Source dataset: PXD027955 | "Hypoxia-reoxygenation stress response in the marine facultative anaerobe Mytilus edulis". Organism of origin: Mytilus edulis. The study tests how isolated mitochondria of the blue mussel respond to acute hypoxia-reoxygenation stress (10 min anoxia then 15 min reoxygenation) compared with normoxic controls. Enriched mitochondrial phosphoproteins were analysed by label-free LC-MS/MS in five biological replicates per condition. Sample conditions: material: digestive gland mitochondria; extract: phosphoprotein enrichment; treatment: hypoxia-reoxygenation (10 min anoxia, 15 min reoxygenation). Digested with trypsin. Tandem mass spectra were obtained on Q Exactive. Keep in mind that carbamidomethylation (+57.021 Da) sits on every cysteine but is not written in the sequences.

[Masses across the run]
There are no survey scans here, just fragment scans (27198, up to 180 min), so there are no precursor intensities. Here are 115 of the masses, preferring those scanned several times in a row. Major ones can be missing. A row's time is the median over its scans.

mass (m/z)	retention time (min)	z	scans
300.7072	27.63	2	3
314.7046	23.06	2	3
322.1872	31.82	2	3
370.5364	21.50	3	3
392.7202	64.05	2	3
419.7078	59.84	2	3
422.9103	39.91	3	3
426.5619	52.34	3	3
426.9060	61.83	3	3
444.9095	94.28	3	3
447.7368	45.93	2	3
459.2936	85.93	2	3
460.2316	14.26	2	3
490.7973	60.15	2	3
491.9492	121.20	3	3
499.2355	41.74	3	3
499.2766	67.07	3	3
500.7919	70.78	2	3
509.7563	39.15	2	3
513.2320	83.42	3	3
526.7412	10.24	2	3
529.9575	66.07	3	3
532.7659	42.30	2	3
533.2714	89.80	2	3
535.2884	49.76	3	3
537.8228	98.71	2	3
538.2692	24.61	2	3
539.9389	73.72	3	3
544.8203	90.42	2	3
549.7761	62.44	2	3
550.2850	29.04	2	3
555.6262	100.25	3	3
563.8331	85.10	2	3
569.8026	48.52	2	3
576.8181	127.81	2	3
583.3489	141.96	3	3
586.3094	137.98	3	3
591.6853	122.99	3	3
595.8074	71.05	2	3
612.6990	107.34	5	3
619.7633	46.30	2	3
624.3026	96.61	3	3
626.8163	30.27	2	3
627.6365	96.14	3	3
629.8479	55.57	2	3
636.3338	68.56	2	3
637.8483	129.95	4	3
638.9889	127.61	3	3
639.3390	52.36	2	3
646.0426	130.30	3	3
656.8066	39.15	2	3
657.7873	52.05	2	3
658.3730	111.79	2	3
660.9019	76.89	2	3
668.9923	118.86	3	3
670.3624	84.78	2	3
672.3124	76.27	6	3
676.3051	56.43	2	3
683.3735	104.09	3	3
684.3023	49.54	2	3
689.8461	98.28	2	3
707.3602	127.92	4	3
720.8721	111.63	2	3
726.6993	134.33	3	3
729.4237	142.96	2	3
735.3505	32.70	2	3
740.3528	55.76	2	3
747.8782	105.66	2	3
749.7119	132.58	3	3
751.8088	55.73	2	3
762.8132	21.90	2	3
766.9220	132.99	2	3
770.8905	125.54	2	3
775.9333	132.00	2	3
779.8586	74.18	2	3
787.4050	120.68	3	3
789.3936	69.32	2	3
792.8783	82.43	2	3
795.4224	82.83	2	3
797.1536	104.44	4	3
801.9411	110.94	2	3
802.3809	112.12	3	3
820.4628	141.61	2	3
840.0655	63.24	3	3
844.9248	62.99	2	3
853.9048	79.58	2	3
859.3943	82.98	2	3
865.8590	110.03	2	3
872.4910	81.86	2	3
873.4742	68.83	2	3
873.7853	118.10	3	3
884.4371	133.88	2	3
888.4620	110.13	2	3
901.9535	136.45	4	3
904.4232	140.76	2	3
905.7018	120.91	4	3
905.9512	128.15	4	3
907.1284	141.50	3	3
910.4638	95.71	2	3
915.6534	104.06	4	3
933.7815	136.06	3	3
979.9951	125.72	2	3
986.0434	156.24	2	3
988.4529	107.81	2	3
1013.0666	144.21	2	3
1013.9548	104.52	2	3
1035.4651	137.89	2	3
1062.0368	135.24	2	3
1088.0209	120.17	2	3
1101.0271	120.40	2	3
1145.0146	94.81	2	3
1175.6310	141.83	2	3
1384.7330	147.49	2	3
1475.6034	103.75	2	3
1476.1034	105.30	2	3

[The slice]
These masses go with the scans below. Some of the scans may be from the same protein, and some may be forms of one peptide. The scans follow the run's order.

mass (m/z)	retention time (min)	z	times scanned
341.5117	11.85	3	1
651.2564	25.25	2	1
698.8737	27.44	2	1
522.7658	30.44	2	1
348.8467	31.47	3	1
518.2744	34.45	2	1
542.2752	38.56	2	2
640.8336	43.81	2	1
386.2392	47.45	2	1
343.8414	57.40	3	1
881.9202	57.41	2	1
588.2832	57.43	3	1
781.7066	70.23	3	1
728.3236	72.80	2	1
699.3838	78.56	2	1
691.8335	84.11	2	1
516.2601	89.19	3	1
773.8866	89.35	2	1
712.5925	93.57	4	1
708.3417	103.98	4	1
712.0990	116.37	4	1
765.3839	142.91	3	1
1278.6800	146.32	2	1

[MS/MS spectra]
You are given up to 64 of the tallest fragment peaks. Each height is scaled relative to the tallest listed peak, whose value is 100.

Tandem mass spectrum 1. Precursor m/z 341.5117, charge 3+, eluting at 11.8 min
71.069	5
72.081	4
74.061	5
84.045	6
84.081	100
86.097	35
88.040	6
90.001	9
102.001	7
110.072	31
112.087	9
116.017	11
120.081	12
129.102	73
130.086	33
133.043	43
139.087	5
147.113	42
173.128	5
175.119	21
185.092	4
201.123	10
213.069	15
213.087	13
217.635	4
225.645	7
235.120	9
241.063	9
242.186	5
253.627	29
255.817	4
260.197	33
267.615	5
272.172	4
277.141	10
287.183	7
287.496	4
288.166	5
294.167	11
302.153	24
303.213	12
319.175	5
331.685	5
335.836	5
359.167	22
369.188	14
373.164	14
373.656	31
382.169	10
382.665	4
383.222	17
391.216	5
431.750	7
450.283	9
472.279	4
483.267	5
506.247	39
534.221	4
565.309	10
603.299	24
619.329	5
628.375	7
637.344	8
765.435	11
Assignments: 84.081 (immonium K-NH3), 129.102 (y1-H2O), 133.043 (a1), 147.113 (y1), 506.247 (int(HRPD)), 86.097 (immonium L/I), 130.086 (y1-NH3), 260.197 (y2), 110.072 (immonium H), 373.656 (b6-NH3²⁺), 603.299 (int(PHRPD)), 383.222 (y6²⁺), 373.164 (b6-H2O²⁺), 369.188 (int(RPD)), 765.435 (y6), 382.169 (b6²⁺), 112.087 (immonium R-NH3), 628.375 (y5), 431.750 (y7²⁺), 88.040 (immonium D), 335.836 (parent-NH3³⁺), 74.061 (y1²⁺), 288.166 (y7³⁺), 267.615 (b4-NH3²⁺), 242.186 (y2-H2O), 534.221 (b4-NH3), 472.279 (y4), 255.817 (y6³⁺)
Putative peptide: CPHRPDLK - 99%

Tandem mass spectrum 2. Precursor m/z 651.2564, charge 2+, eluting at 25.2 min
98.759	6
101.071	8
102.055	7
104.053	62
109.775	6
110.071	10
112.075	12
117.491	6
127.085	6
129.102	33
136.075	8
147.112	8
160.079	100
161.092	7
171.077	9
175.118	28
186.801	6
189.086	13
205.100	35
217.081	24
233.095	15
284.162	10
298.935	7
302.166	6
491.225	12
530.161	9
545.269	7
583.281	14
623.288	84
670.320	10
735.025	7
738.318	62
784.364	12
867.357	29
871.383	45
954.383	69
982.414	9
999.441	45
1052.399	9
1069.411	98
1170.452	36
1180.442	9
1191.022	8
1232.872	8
Assignments: 1069.411 (y9), 623.288 (y5), 954.383 (y8), 104.053 (immonium M), 738.318 (y6), 1170.452 (y10), 205.100 (a2), 867.357 (y7), 175.118 (y1), 217.081 (int(TD)), 233.095 (b2), 189.086 (int(TD-CO)), 1052.399 (y9-NH3), 136.075 (immonium Y), 102.055 (immonium E)
Putative peptide: MTDSEDGNNYR - 99%

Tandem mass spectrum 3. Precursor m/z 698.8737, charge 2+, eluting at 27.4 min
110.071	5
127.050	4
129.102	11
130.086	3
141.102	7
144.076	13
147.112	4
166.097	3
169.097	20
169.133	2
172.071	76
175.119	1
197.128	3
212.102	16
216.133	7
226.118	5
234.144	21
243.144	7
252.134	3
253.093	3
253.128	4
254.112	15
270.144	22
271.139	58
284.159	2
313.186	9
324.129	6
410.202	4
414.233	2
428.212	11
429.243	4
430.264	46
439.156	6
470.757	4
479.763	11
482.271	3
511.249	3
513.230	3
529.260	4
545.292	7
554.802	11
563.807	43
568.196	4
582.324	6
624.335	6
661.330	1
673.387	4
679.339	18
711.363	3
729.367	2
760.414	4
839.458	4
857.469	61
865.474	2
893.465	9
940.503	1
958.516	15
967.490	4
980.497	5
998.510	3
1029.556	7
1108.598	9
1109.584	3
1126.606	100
Assignments: 1126.606 (y11), 172.071 (b2), 857.469 (y8), 271.139 (b3), 430.264 (y4), 563.807 (y11²⁺), 270.144 (int(PAT)), 234.144 (y2), 169.097 (int(PA)), 254.112 (b3-NH3), 958.516 (y9), 144.076 (a2), 479.763 (y9²⁺), 129.102 (y1-H2O), 554.802 (y11-H2O²⁺), 428.212 (int(PSKD)), 313.186 (int(PSK)), 1108.598 (y11-H2O), 243.144 (a3), 1029.556 (y10), 545.292 (y5), 216.133 (y2-H2O), 141.102 (int(PA-CO)), 624.335 (int(PSKDPV)), 582.324 (int(PATPSK)), 760.414 (y7), 147.112 (y1), 470.757 (y9-H2O²⁺), 253.128 (b3-H2O), 429.243 (y8²⁺), 673.387 (y6), 839.458 (y8-H2O), 252.134 (int(PAT-H2O)), 130.086 (y1-NH3), 1109.584 (y11-NH3), 197.128 (int(VP)), 284.159 (int(PVS)), 169.133 (int(VP-CO)), 414.233 (int(TPSK)), 940.503 (y9-H2O)
Putative peptide: NGVPATPSKDPVSK - 99%

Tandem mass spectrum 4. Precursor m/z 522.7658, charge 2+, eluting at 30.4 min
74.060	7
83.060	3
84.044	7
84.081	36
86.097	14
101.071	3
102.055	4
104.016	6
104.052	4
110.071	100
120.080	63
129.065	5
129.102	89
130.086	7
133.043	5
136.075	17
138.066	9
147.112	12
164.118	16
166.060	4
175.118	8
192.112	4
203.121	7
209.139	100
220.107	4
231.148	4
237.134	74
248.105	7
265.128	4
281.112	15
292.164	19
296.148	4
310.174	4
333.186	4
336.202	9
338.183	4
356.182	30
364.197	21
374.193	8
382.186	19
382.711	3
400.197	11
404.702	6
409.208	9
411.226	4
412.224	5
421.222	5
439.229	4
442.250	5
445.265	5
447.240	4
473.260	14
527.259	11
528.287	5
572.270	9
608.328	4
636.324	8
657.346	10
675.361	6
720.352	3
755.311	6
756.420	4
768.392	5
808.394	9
Assignments: 110.071 (immonium H), 209.139 (a2), 237.134 (b2), 120.080 (immonium F), 84.081 (immonium K-NH3), 356.182 (b3-H2O), 292.164 (int(YK)), 136.075 (immonium Y), 281.112 (y2), 473.260 (b4), 400.197 (int(HVY)), 336.202 (int(VHV)), 572.270 (y4), 808.394 (y6), 409.208 (y3), 636.324 (b5), 374.193 (b3), 404.702 (y6²⁺), 528.287 (int(HVYK)), 445.265 (a4), 439.229 (int(YKF)), 608.328 (a5), 447.240 (b7-H2O²⁺), 382.711 (b6²⁺)
Putative peptide: HVHVYKFD - 99%

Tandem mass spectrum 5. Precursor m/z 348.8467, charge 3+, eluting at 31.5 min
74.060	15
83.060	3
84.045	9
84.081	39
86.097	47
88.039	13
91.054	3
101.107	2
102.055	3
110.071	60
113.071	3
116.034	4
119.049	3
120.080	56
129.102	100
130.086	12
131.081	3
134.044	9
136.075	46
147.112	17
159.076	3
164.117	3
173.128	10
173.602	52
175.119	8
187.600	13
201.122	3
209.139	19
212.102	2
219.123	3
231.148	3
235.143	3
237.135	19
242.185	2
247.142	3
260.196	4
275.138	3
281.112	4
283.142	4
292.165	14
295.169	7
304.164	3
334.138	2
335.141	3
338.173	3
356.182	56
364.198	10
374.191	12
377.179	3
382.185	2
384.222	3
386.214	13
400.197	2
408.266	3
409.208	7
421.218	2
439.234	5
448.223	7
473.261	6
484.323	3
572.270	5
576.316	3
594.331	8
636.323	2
The same neutral mass as scan 4, at another charge. The peaks in common include scan 4's b2, b3, b4, b5, y2, y3 and y4.
Assignments: 110.071 (immonium H), 356.182 (b3-H2O), 120.080 (immonium F), 136.075 (immonium Y), 84.081 (immonium K-NH3), 237.135 (b2), 209.139 (a2), 292.165 (int(YK)), 187.600 (b3²⁺), 88.039 (immonium D), 374.191 (b3), 134.044 (y1), 409.208 (y3), 473.261 (b4), 439.234 (int(YKF)), 572.270 (y4), 281.112 (y2), 116.034 (y1-H2O), 219.123 (b2-H2O), 636.323 (b5), 101.107 (immonium K), 400.197 (int(HVY))
Putative peptide: HVHVYKFD - 99%

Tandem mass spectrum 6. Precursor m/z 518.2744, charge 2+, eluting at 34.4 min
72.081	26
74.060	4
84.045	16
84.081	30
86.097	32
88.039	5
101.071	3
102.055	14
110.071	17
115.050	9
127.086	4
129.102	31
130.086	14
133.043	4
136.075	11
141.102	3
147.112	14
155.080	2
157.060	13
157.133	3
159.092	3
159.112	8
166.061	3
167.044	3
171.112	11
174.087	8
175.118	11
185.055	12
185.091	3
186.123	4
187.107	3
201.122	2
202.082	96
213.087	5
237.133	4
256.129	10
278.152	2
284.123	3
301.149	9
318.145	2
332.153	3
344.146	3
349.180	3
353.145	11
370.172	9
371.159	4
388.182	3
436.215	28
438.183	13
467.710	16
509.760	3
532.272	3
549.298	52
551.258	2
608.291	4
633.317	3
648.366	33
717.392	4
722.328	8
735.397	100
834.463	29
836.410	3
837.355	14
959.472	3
Assignments: 735.397 (y7), 202.082 (b2), 549.298 (y5), 648.366 (y6), 86.097 (immonium L/I), 834.463 (y8), 436.215 (y4), 72.081 (immonium V), 185.055 (b2-NH3), 175.118 (y1), 301.149 (b3), 370.172 (b4-H2O), 174.087 (a2), 159.112 (int(VS-CO)), 371.159 (b4-NH3), 717.392 (y7-H2O), 187.107 (int(VS)), 349.180 (y3), 509.760 (parent-NH3²⁺), 332.153 (y3-NH3), 388.182 (b4), 532.272 (y5-NH3), 284.123 (b3-NH3), 201.122 (int(LS))
Putative peptide: SNVSVLSSSR - 99%

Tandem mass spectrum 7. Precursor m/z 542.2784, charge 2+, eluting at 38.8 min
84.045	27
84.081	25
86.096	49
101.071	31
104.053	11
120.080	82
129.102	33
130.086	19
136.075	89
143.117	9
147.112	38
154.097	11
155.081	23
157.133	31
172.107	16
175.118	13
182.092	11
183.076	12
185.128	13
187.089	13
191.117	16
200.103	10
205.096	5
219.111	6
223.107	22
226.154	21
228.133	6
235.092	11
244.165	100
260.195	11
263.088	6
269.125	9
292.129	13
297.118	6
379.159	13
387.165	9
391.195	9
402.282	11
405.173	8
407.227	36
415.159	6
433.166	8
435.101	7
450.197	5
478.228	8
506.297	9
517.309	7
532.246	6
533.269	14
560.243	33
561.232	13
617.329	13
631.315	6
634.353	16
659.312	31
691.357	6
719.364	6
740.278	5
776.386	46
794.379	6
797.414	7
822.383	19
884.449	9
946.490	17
Assignments: 244.165 (y2), 136.075 (immonium Y), 147.112 (y1), 407.227 (y3), 129.102 (y1-H2O), 560.243 (b5-H2O), 101.071 (a1), 659.312 (b6-H2O), 84.045 (immonium Q-NH3), 84.081 (immonium K-NH3), 226.154 (y2-H2O), 130.086 (y1-NH3), 634.353 (y5), 172.107 (a2), 533.269 (parent-H2O²⁺), 379.159 (int(SYQ)), 292.129 (int(YQ)), 561.232 (b5-NH3), 617.329 (y5-NH3), 183.076 (b2-NH3), 182.092 (b2-H2O), 200.103 (b2), 884.449 (y7), 269.125 (b3-H2O), 391.195 (int(YQV)), 506.297 (y4), 478.228 (int(SYQV)), 433.166 (b4-NH3), 797.414 (y6), 228.133 (int(QV)), 450.197 (b4)
Putative peptide: QASYQVYPK - 99%

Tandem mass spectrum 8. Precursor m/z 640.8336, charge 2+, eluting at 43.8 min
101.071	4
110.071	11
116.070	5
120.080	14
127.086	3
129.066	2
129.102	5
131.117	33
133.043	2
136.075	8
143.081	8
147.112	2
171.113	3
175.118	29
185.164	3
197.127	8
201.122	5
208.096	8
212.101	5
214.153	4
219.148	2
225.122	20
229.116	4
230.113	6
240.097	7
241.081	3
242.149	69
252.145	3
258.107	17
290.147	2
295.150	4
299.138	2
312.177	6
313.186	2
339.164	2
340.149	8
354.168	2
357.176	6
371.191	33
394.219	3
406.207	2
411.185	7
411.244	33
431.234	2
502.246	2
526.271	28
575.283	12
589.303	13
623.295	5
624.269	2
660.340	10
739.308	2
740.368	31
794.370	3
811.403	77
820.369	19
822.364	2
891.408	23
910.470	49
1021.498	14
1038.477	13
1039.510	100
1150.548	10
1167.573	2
Assignments: 1039.510 (y9), 811.403 (y7), 242.149 (b2), 910.470 (y8), 371.191 (b3), 411.244 (y3), 740.368 (y6), 175.118 (y1), 526.271 (y4), 225.122 (b2-NH3), 258.107 (int(QE)), 1021.498 (y9-H2O), 575.283 (y10-H2O²⁺), 110.071 (immonium H), 1150.548 (y10-NH3), 240.097 (int(QE-H2O)), 312.177 (y2), 357.176 (int(QEV)), 230.113 (int(QE-CO)), 201.122 (int(EV-CO)), 295.150 (y2-NH3), 214.153 (a2), 101.071 (immonium Q), 229.116 (int(EV)), 171.113 (int(VA)), 394.219 (y3-NH3), 794.370 (y7-NH3), 624.269 (y5-NH3), 354.168 (b3-NH3), 1167.573 (y10), 406.207 (y7²⁺), 339.164 (int(QEV-H2O))
Putative peptide: IQEVAVDDVHR - 99%

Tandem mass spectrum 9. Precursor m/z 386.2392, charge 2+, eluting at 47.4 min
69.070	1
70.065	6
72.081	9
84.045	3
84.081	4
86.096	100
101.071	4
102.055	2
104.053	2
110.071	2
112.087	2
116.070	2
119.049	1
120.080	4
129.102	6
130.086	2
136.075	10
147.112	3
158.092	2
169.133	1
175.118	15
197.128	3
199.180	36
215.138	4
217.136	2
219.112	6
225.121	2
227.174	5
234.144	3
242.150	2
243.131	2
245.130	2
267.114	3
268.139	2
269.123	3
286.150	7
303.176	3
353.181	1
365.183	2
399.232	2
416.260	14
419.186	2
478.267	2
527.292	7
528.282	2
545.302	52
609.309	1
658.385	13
Assignments: 86.096 (immonium L/I), 545.302 (y5), 199.180 (a2), 175.118 (y1), 658.385 (y6), 527.292 (y5-H2O), 227.174 (b2), 528.282 (y5-NH3), 158.092 (y1-NH3), 112.087 (immonium R-NH3)
Putative peptide: LIADAIR - 40%; or ILVNGQK - 10%; or IIVVGDR - 10%

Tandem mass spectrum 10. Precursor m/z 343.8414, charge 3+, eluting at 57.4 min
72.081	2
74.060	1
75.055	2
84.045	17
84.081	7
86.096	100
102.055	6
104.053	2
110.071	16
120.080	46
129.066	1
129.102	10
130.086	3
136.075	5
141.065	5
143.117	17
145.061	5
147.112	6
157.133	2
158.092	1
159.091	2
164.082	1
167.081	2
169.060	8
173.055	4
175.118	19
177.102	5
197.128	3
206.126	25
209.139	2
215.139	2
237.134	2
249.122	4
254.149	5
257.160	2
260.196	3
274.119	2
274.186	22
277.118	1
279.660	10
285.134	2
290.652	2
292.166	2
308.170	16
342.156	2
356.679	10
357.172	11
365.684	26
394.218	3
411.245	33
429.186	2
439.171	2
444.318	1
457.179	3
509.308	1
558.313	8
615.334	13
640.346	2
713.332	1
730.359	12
Assignments: 86.096 (immonium L/I), 120.080 (immonium F), 411.245 (y3), 365.684 (y6²⁺), 206.126 (y3²⁺), 274.186 (y2), 175.118 (y1), 84.045 (immonium E-H2O), 308.170 (y5²⁺), 110.071 (immonium H), 615.334 (y5), 730.359 (y6), 357.172 (y6-NH3²⁺), 279.660 (y4²⁺), 356.679 (y6-H2O²⁺), 169.060 (b2-H2O), 558.313 (y4), 102.055 (a1), 145.061 (int(DG-CO)), 173.055 (int(DG)), 394.218 (y3-NH3), 457.179 (int(DGFH)), 285.134 (int(FH)), 237.134 (int(HV)), 209.139 (int(HV-CO)), 72.081 (immonium V), 342.156 (int(GFH)), 257.160 (y2-NH3), 158.092 (y1-NH3), 713.332 (y6-NH3)
Putative peptide: EGIDGFHVR - 99%

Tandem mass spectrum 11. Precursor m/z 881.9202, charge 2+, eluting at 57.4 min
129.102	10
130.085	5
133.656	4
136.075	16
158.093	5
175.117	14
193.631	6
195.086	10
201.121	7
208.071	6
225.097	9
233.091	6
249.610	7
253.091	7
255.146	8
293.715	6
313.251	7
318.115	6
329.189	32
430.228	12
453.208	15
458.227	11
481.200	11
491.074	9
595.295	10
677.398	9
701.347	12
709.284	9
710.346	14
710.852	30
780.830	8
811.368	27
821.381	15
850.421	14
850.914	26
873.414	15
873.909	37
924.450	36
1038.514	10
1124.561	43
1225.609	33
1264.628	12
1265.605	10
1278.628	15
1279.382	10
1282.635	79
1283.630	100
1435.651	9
Assignments: 1283.630 (y12 M+1), 1282.635 (y12), 1124.561 (y10), 924.450 (y8), 1225.609 (y11), 329.189 (y3), 811.368 (y7), 821.381 (b8-H2O), 453.208 (a4), 873.414 (parent-NH3²⁺), 710.346 (y13²⁺), 175.117 (y1), 701.347 (y13-H2O²⁺), 1264.628 (y12-H2O), 481.200 (b4), 458.227 (y4), 595.295 (y5), 195.086 (int(HG)), 1265.605 (y12-NH3), 225.097 (int(DH-CO)), 255.146 (y2-NH3), 253.091 (int(DH)), 201.121 (a2), 158.093 (y1-NH3)
Putative peptide: DIDHGTSILSEHEGPR - 99%

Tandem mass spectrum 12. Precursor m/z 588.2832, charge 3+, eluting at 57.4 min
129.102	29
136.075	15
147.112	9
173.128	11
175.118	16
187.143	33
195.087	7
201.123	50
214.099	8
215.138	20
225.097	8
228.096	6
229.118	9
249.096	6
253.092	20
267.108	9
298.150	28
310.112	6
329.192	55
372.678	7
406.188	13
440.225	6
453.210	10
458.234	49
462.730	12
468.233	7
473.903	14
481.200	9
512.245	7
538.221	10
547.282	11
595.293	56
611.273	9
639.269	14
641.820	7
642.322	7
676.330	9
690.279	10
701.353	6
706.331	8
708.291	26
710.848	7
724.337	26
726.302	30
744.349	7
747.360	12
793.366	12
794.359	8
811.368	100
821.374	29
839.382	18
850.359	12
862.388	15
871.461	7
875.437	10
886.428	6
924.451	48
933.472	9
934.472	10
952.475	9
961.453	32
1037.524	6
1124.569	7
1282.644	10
The same neutral mass as scan 11, in a different charge state and at about the same time. The peaks in common include that scan's y1, y3, y4, y5, y7, y8, y10 and y12.
Assignments: 811.368 (y7), 595.293 (y5), 329.192 (y3), 201.123 (a2), 458.234 (y4), 924.451 (y8), 726.302 (b7), 821.374 (b8-H2O), 298.150 (y5²⁺), 708.291 (b7-H2O), 724.337 (y6), 253.092 (int(DH)), 839.382 (b8), 175.118 (y1), 639.269 (b6), 473.903 (y13³⁺), 406.188 (y7²⁺), 793.366 (y7-H2O), 462.730 (y8²⁺), 1282.644 (y12), 538.221 (b5), 453.210 (a4), 481.200 (b4), 952.475 (b9), 611.273 (a6), 267.108 (int(EH)), 229.118 (b2), 225.097 (int(DH-CO)), 706.331 (y6-H2O), 642.322 (y12²⁺ M+1), 195.087 (int(HG)), 1124.569 (y10), 512.245 (y14³⁺), 641.820 (y12²⁺), 249.096 (int(EH-H2O)), 701.353 (y13-H2O²⁺), 310.112 (int(DHG)), 1037.524 (y9), 440.225 (y4-H2O)
Putative peptide: DIDHGTSILSEHEGPR - 99%

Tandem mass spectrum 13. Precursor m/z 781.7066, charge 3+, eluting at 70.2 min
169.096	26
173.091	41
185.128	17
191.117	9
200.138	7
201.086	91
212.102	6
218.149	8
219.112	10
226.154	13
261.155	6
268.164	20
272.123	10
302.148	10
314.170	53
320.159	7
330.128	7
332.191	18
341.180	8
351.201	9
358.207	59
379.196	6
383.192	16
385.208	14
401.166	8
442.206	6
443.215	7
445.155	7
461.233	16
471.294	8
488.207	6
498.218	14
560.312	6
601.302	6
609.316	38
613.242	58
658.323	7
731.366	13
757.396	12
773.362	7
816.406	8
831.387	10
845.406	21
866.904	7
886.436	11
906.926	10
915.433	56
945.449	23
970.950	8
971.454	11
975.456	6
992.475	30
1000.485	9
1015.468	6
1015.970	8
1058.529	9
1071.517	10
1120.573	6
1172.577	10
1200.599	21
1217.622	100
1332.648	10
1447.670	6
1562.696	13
Assignments: 1217.622 (y11), 201.086 (b2), 613.242 (int(PAVDDD)), 915.433 (y17²⁺), 314.170 (b3), 173.091 (a2), 609.316 (y11²⁺), 992.475 (y9), 169.096 (int(PA)), 845.406 (y8), 1200.599 (y11-NH3), 268.164 (int(PAV)), 332.191 (y3), 185.128 (int(LA)), 383.192 (int(PAVD)), 461.233 (y4), 385.208 (b4), 498.218 (int(PAVDD)), 226.154 (int(PK)), 1562.696 (y14), 731.366 (y7), 971.454 (y18-H2O²⁺ M+1), 1332.648 (y12), 906.926 (y17-NH3²⁺), 831.387 (y15²⁺), 1015.970 (y19²⁺ M+1), 218.149 (y2), 341.180 (int(DPK)), 970.950 (y18-H2O²⁺), 401.166 (int(AVDD)), 445.155 (int(VDDD)), 443.215 (int(ELAE)), 200.138 (y2-H2O), 658.323 (int(PKFNGN)), 866.904 (y16²⁺), 330.128 (int(VDD)), 1120.573 (y10), 1447.670 (y13), 975.456 (y9-NH3), 1015.468 (y19²⁺)
Putative peptide: AELAEPAVDDDPKFNGNVENAK - 99%

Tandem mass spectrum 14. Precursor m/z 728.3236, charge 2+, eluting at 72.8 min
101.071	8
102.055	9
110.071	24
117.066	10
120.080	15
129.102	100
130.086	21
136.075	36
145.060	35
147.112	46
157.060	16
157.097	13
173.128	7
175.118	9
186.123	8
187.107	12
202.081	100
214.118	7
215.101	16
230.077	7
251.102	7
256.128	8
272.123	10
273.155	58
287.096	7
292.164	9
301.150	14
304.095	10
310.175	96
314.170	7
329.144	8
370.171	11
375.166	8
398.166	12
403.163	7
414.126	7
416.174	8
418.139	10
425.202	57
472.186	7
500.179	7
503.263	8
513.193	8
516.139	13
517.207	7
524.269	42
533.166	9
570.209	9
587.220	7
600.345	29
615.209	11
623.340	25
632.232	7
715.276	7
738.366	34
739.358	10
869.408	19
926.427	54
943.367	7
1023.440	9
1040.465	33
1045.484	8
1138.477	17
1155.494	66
Assignments: 202.081 (b3), 129.102 (y1-H2O), 310.175 (y2), 1155.494 (y10), 273.155 (a4), 425.202 (y3), 926.427 (y8), 147.112 (y1), 524.269 (y4), 136.075 (immonium Y), 145.060 (b2), 738.366 (y6), 1040.465 (y9), 623.340 (y5), 130.086 (y1-NH3), 869.408 (y7), 1138.477 (y10-NH3), 215.101 (int(VD)), 301.150 (b4), 157.097 (int(GV)), 398.166 (b5-H2O), 187.107 (int(VD-CO)), 304.095 (int(GMD)), 272.123 (int(GVD)), 117.066 (a2), 418.139 (int(DNGM)), 292.164 (y2-H2O), 570.209 (b7-NH3), 1023.440 (y9-NH3), 513.193 (b6-NH3), 416.174 (b5), 329.144 (int(VDN)), 287.096 (int(DNG)), 403.163 (int(GMDV)), 314.170 (int(DVV)), 230.077 (int(DN)), 214.118 (int(GGV))
Putative peptide: SGGVDNGMDVVDYK - 99%

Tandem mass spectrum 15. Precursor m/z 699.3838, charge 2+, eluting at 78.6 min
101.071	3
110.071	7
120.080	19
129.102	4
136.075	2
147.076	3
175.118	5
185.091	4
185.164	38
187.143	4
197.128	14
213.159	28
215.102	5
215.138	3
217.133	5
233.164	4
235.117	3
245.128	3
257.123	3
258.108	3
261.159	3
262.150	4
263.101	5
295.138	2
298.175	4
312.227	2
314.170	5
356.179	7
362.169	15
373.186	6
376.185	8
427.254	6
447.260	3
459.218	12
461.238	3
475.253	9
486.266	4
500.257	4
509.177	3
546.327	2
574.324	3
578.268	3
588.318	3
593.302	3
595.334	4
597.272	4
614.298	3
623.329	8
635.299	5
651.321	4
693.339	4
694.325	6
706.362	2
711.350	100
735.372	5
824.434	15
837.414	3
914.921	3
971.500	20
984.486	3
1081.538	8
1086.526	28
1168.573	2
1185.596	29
Assignments: 711.350 (y6), 185.164 (a2), 1185.596 (y10), 1086.526 (y9), 213.159 (b2), 971.500 (y8), 120.080 (immonium F), 362.169 (int(VDF)), 824.434 (y7), 475.253 (int(VDFI)), 376.185 (int(DFI)), 110.071 (immonium H), 356.179 (y6²⁺), 694.325 (y6-NH3), 427.254 (b4), 175.118 (y1), 314.170 (int(VVD)), 215.102 (int(VD)), 263.101 (int(DF)), 500.257 (y4), 693.339 (y6-H2O), 597.272 (y5-NH3), 233.164 (int(FI-CO)), 262.150 (y2), 574.324 (b5), 261.159 (int(FI)), 593.302 (y10²⁺), 614.298 (y5), 461.238 (int(VVDF)), 546.327 (a5), 312.227 (b3), 1168.573 (y10-NH3)
Putative peptide: LVVDFIPNHTSR - 90%

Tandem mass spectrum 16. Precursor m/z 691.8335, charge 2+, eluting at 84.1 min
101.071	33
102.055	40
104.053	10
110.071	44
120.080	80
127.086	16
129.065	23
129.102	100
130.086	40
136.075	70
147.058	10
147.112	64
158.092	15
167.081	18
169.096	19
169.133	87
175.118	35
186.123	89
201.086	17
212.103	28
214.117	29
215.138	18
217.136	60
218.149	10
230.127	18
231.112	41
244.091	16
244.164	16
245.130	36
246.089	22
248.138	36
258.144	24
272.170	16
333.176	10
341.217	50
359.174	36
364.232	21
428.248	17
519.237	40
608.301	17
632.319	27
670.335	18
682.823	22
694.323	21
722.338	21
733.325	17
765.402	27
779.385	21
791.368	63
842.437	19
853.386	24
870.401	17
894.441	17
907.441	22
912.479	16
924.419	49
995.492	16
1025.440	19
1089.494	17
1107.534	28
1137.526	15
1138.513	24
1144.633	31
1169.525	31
Assignments: 129.102 (y1-H2O), 120.080 (immonium F), 147.112 (y1), 102.055 (immonium E), 130.086 (y1-NH3), 519.237 (y4), 248.138 (a2), 101.071 (a1), 1107.534 (y9), 632.319 (y5), 258.144 (y2-H2O), 907.441 (y7), 682.823 (parent-H2O²⁺), 779.385 (y6), 733.325 (b6-H2O), 1089.494 (b9-H2O)
Putative peptide: QFAEQFLNEEK - 98%
Likely also present: LMNVAMNFQDAK (2+), giving 218.149 (y2), 245.130 (b2), 333.176 (y3), 359.174 (b3), 608.301 (y5), 722.338 (y6), 924.419 (y8), 1137.526 (y10)

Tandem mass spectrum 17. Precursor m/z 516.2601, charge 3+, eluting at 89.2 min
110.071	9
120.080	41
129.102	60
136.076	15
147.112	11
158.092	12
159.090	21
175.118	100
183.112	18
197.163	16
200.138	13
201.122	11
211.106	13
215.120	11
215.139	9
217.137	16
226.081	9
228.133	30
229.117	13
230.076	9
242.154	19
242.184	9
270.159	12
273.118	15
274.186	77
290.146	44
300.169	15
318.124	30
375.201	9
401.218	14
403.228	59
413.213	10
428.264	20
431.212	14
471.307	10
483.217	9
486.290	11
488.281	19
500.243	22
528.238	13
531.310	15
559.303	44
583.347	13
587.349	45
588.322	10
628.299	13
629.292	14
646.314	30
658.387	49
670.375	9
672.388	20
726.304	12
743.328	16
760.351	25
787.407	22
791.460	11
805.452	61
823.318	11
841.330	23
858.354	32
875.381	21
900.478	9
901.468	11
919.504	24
Assignments: 175.118 (y1), 403.228 (y3), 559.303 (b4), 290.146 (y2), 858.354 (y7-NH3), 646.314 (y5), 760.351 (y6), 787.407 (b6), 500.243 (y4-NH3), 159.090 (immonium W), 875.381 (y7), 428.264 (b3), 672.388 (b5), 743.328 (y6-NH3), 273.118 (y2-NH3), 531.310 (a4), 431.212 (int(IWM)), 629.292 (y5-NH3), 628.299 (y5-H2O), 158.092 (y1-NH3), 901.468 (b7), 242.184 (b2)
Putative peptide: KIWMLDNENLDR - 99%
Likely also present: LNFAVVDVR (2+), giving 228.133 (b2), 274.186 (y2), 375.201 (b3), 488.281 (y4), 587.349 (y5), 658.387 (y6), 805.452 (y7)

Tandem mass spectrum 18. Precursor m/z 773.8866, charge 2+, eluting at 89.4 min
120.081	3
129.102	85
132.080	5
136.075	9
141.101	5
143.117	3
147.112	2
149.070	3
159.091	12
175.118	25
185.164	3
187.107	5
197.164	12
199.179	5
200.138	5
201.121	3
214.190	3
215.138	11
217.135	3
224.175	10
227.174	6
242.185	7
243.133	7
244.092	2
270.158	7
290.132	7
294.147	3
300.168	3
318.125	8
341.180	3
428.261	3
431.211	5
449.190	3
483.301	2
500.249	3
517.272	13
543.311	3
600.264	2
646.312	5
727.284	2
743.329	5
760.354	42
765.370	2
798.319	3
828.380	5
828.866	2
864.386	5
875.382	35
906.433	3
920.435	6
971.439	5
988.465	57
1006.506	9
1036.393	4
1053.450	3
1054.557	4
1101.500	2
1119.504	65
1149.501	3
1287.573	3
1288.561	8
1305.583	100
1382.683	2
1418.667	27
The same neutral mass as scan 17, at another charge and at about the same time. Recurring here: that scan's b2, b3, y1, y5, y6 and y7.
Assignments: 1305.583 (y10), 1119.504 (y9), 988.465 (y8), 760.354 (y6), 875.382 (y7), 1418.667 (y11), 175.118 (y1), 517.272 (y4), 159.091 (immonium W), 224.175 (b2-H2O), 318.125 (int(WM)), 1288.561 (y10-NH3), 242.185 (b2), 290.132 (int(WM-CO)), 743.329 (y6-NH3), 646.312 (y5), 971.439 (y8-NH3), 431.211 (int(IWM)), 1287.573 (y10-H2O), 214.190 (a2), 428.261 (b3), 300.168 (int(IW)), 244.092 (int(NE)), 765.370 (parent-NH3²⁺), 1101.500 (y9-H2O)
Putative peptide: KIWMLDNENLDR - 99%

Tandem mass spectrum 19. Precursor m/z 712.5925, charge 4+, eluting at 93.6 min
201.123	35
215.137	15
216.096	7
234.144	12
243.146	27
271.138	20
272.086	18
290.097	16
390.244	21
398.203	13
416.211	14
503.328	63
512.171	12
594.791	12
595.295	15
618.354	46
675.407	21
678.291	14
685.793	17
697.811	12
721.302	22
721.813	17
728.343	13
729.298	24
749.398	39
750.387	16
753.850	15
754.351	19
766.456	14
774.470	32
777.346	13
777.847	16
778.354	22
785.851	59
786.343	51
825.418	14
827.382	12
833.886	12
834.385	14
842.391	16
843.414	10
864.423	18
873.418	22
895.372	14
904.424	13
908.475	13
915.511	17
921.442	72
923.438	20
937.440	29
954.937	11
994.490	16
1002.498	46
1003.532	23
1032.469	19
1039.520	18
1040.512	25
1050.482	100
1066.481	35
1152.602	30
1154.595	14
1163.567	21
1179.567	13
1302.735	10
Assignments: 1050.482 (y9), 921.442 (y8), 503.328 (y4), 785.851 (b14²⁺), 618.354 (y5), 749.398 (y6), 201.123 (b2), 390.244 (y3), 1163.567 (y10), 1032.469 (y9-H2O), 864.423 (y7), 842.391 (b15²⁺), 215.137 (int(TL)), 416.211 (b4), 398.203 (b4-H2O), 904.424 (y8-NH3), 1179.567 (b10-NH3), 954.937 (b17-NH3²⁺), 216.096 (int(NT))
Putative peptide: ISNTLM(ox)HVFHSDGDLIEGDMDLSKR picked at isotope +1 - 95%

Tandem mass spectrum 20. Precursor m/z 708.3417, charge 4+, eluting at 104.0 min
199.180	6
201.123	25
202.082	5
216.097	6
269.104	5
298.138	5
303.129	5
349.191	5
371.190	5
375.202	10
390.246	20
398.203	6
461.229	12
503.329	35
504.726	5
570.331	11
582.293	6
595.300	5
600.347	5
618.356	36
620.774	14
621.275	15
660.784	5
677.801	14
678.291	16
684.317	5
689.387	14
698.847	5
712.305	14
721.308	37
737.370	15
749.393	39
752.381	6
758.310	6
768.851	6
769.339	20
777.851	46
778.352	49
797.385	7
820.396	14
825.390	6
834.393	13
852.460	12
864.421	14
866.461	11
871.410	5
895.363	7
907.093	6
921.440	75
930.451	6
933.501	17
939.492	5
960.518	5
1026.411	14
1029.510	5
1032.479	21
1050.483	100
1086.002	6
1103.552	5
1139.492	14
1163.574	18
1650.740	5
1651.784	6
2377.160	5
Assignments: 1050.483 (y9), 921.440 (y8), 778.352 (b14²⁺ M+1), 777.851 (b14²⁺), 749.393 (y6), 618.356 (y5), 503.329 (y4), 201.123 (b2), 1032.479 (y9-H2O), 769.339 (b14-NH3²⁺), 390.246 (y3), 1163.574 (y10), 864.421 (y7), 834.393 (b15²⁺), 461.229 (y8²⁺), 375.202 (y6²⁺), 797.385 (b7), 398.203 (b4-H2O), 825.390 (b15-H2O²⁺), 582.293 (y10²⁺), 216.097 (int(NT)), 1086.002 (y19²⁺), 768.851 (b14-H2O²⁺), 303.129 (int(SNT)), 298.138 (b3-NH3), 202.082 (int(SN)), 1650.740 (y15), 269.104 (int(MH)), 600.347 (y5-H2O)
Putative peptide: ISNTLMHVFHSDGDLIEGDMDLSKR - 99%

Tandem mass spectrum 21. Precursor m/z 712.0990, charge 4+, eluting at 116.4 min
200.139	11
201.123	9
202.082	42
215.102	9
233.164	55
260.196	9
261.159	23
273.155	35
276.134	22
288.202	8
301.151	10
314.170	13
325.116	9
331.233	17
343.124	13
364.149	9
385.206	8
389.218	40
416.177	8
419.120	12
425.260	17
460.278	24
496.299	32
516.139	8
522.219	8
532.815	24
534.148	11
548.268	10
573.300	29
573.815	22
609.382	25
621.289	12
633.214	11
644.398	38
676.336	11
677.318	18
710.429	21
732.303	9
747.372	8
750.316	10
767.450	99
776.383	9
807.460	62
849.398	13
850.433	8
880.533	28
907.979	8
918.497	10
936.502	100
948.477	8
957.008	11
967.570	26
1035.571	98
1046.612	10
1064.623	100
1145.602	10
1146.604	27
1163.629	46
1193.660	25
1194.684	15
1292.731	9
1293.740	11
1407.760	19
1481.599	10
Relative to scan 14, the neutral mass is about 1389.73 Da heavier. Shared peaks include that scan's b3, b4 and b5.
Assignments: 1064.623 (y10), 767.450 (y7), 202.082 (b3), 273.155 (a4), 496.299 (y4), 880.533 (y8), 967.570 (y9), 609.382 (y5), 1193.660 (y11), 532.815 (y10²⁺), 710.429 (y6), 1407.760 (y13), 425.260 (y3), 314.170 (int(DVV)), 419.120 (int(DN(deam)GM)), 957.008 (y17²⁺), 1293.740 (y12 M+1), 301.151 (b4), 1046.612 (y10-H2O), 1292.731 (y12), 288.202 (y2), 522.219 (int(DYKD)), 416.177 (b5)
Putative peptide: SGGVDN(deam)GMDVVDYKDVEPSLGTLAHIR - 65%; or SGGVDNGMDVVDYKDVEPSLGTLAHIR picked at isotope +1 - 25%

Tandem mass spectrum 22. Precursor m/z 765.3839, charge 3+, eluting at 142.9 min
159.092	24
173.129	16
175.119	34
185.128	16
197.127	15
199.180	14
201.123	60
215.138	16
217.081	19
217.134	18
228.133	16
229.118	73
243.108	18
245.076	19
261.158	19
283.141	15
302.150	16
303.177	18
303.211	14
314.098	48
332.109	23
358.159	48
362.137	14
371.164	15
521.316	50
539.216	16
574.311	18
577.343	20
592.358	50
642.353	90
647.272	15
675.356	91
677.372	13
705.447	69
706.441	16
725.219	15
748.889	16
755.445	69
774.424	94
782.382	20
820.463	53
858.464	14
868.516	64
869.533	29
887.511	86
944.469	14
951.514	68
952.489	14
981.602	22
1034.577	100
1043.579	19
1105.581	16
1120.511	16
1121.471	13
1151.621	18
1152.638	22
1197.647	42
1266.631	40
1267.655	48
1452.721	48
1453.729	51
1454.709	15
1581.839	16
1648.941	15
Assignments: nothing assigned
Putative peptide: none found

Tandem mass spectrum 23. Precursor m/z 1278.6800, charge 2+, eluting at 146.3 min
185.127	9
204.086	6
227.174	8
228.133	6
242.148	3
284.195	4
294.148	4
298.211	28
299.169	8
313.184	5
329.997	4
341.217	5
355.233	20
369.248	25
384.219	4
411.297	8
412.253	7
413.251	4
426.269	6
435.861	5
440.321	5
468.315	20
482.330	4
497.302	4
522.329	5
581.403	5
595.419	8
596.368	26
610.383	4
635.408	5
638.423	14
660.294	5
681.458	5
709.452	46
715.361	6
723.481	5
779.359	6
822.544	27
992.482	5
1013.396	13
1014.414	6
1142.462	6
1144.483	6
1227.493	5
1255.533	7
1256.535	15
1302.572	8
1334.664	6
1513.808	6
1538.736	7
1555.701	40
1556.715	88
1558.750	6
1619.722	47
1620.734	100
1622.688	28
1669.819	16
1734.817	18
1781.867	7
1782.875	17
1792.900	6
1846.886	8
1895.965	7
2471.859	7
Assignments: 1620.734 (y15 M+1), 1619.722 (y15), 709.452 (b7), 298.211 (b3), 822.544 (b8), 596.368 (b6), 369.248 (b4), 355.233 (int(QIL)), 468.315 (b5), 185.127 (b2), 299.169 (int(AVQ)), 1302.572 (y12-CH4SO), 412.253 (int(LAVQ)), 715.361 (y7-CH4SO), 779.359 (y7), 681.458 (a7), 341.217 (int(VQI)), 440.321 (a5), 284.195 (int(LAV)), 294.148 (y2)
Putative peptide: ALLAVQILLPGVSSSYYGDEIAM(ox)K picked at isotope +2 - 90%

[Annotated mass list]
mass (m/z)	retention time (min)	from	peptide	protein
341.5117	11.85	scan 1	CPHRPDLK	SLC3A1 (A0A8S3TWK2)
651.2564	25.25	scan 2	MTDSEDGNNYR	beta-N-acetylhexosaminidase (A0A8S3S1X1)
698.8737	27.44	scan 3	NGVPATPSKDPVSK	SLC3A1 (A0A8S3TWK2)
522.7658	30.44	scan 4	HVHVYKFD	SLC3A1 (A0A8S3TWK2)
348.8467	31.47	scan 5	HVHVYKFD	SLC3A1 (A0A8S3TWK2)
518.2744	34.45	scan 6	SNVSVLSSSR	FARP2 (A0A8S3SE99)
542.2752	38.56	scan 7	QASYQVYPK	SLC3A1 (A0A8S3TWK2)
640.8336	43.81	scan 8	IQEVAVDDVHR	SLC3A1 (A0A8S3TWK2)
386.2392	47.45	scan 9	LIADAIR (only a guess)	-
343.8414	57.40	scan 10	EGIDGFHVR	SLC3A1 (A0A8S3TWK2)
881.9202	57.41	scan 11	DIDHGTSILSEHEGPR	FARP2 (A0A8S3SE99)
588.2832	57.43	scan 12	DIDHGTSILSEHEGPR	FARP2 (A0A8S3SE99)
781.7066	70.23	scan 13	AELAEPAVDDDPKFNGNVENAK	SLC3A1 (A0A8S3TWK2)
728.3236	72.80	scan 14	SGGVDNGMDVVDYK	SLC3A1 (A0A8S3TWK2)
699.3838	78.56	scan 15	LVVDFIPNHTSR	SLC3A1 (A0A8S3TWK2)
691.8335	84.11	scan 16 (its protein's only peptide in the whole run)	QFAEQFLNEEK	RDH12 (A0A8S3QZS5) (rests on one peptide)
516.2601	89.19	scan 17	KIWMLDNENLDR	SLC3A1 (A0A8S3TWK2)
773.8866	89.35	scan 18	KIWMLDNENLDR	SLC3A1 (A0A8S3TWK2)
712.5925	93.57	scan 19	ISNTLM(ox)HVFHSDGDLIEGDMDLSKR picked at isotope +1	SLC3A1 (A0A8S3TWK2)
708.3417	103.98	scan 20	ISNTLMHVFHSDGDLIEGDMDLSKR	SLC3A1 (A0A8S3TWK2)
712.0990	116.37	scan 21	SGGVDN(deam)GMDVVDYKDVEPSLGTLAHIR (uncertain)	SLC3A1 (A0A8S3TWK2)
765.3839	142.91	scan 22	not assigned	-
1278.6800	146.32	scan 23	ALLAVQILLPGVSSSYYGDEIAM(ox)K picked at isotope +2	SLC3A1 (A0A8S3TWK2)

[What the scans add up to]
- Scans 1, 3, 4, 5, 7, 8, 10, 13, 14, 15, 17, 18, 19, 20, 21 and 23: 13 peptides of SLC3A1 (MEDL_48134, A0A8S3TWK2). These scans cover residues 15-36, 107-114, 119-127, 175-201, 213-224, 309-317, 446-468, 480-517, 639-663 and 671-678 of its 678 residues.
- Scans 6, 11 and 12: 2 peptides of FARP2 (MEDL_32706, A0A8S3SE99). These scans cover residues 33-58 of its 555 residues.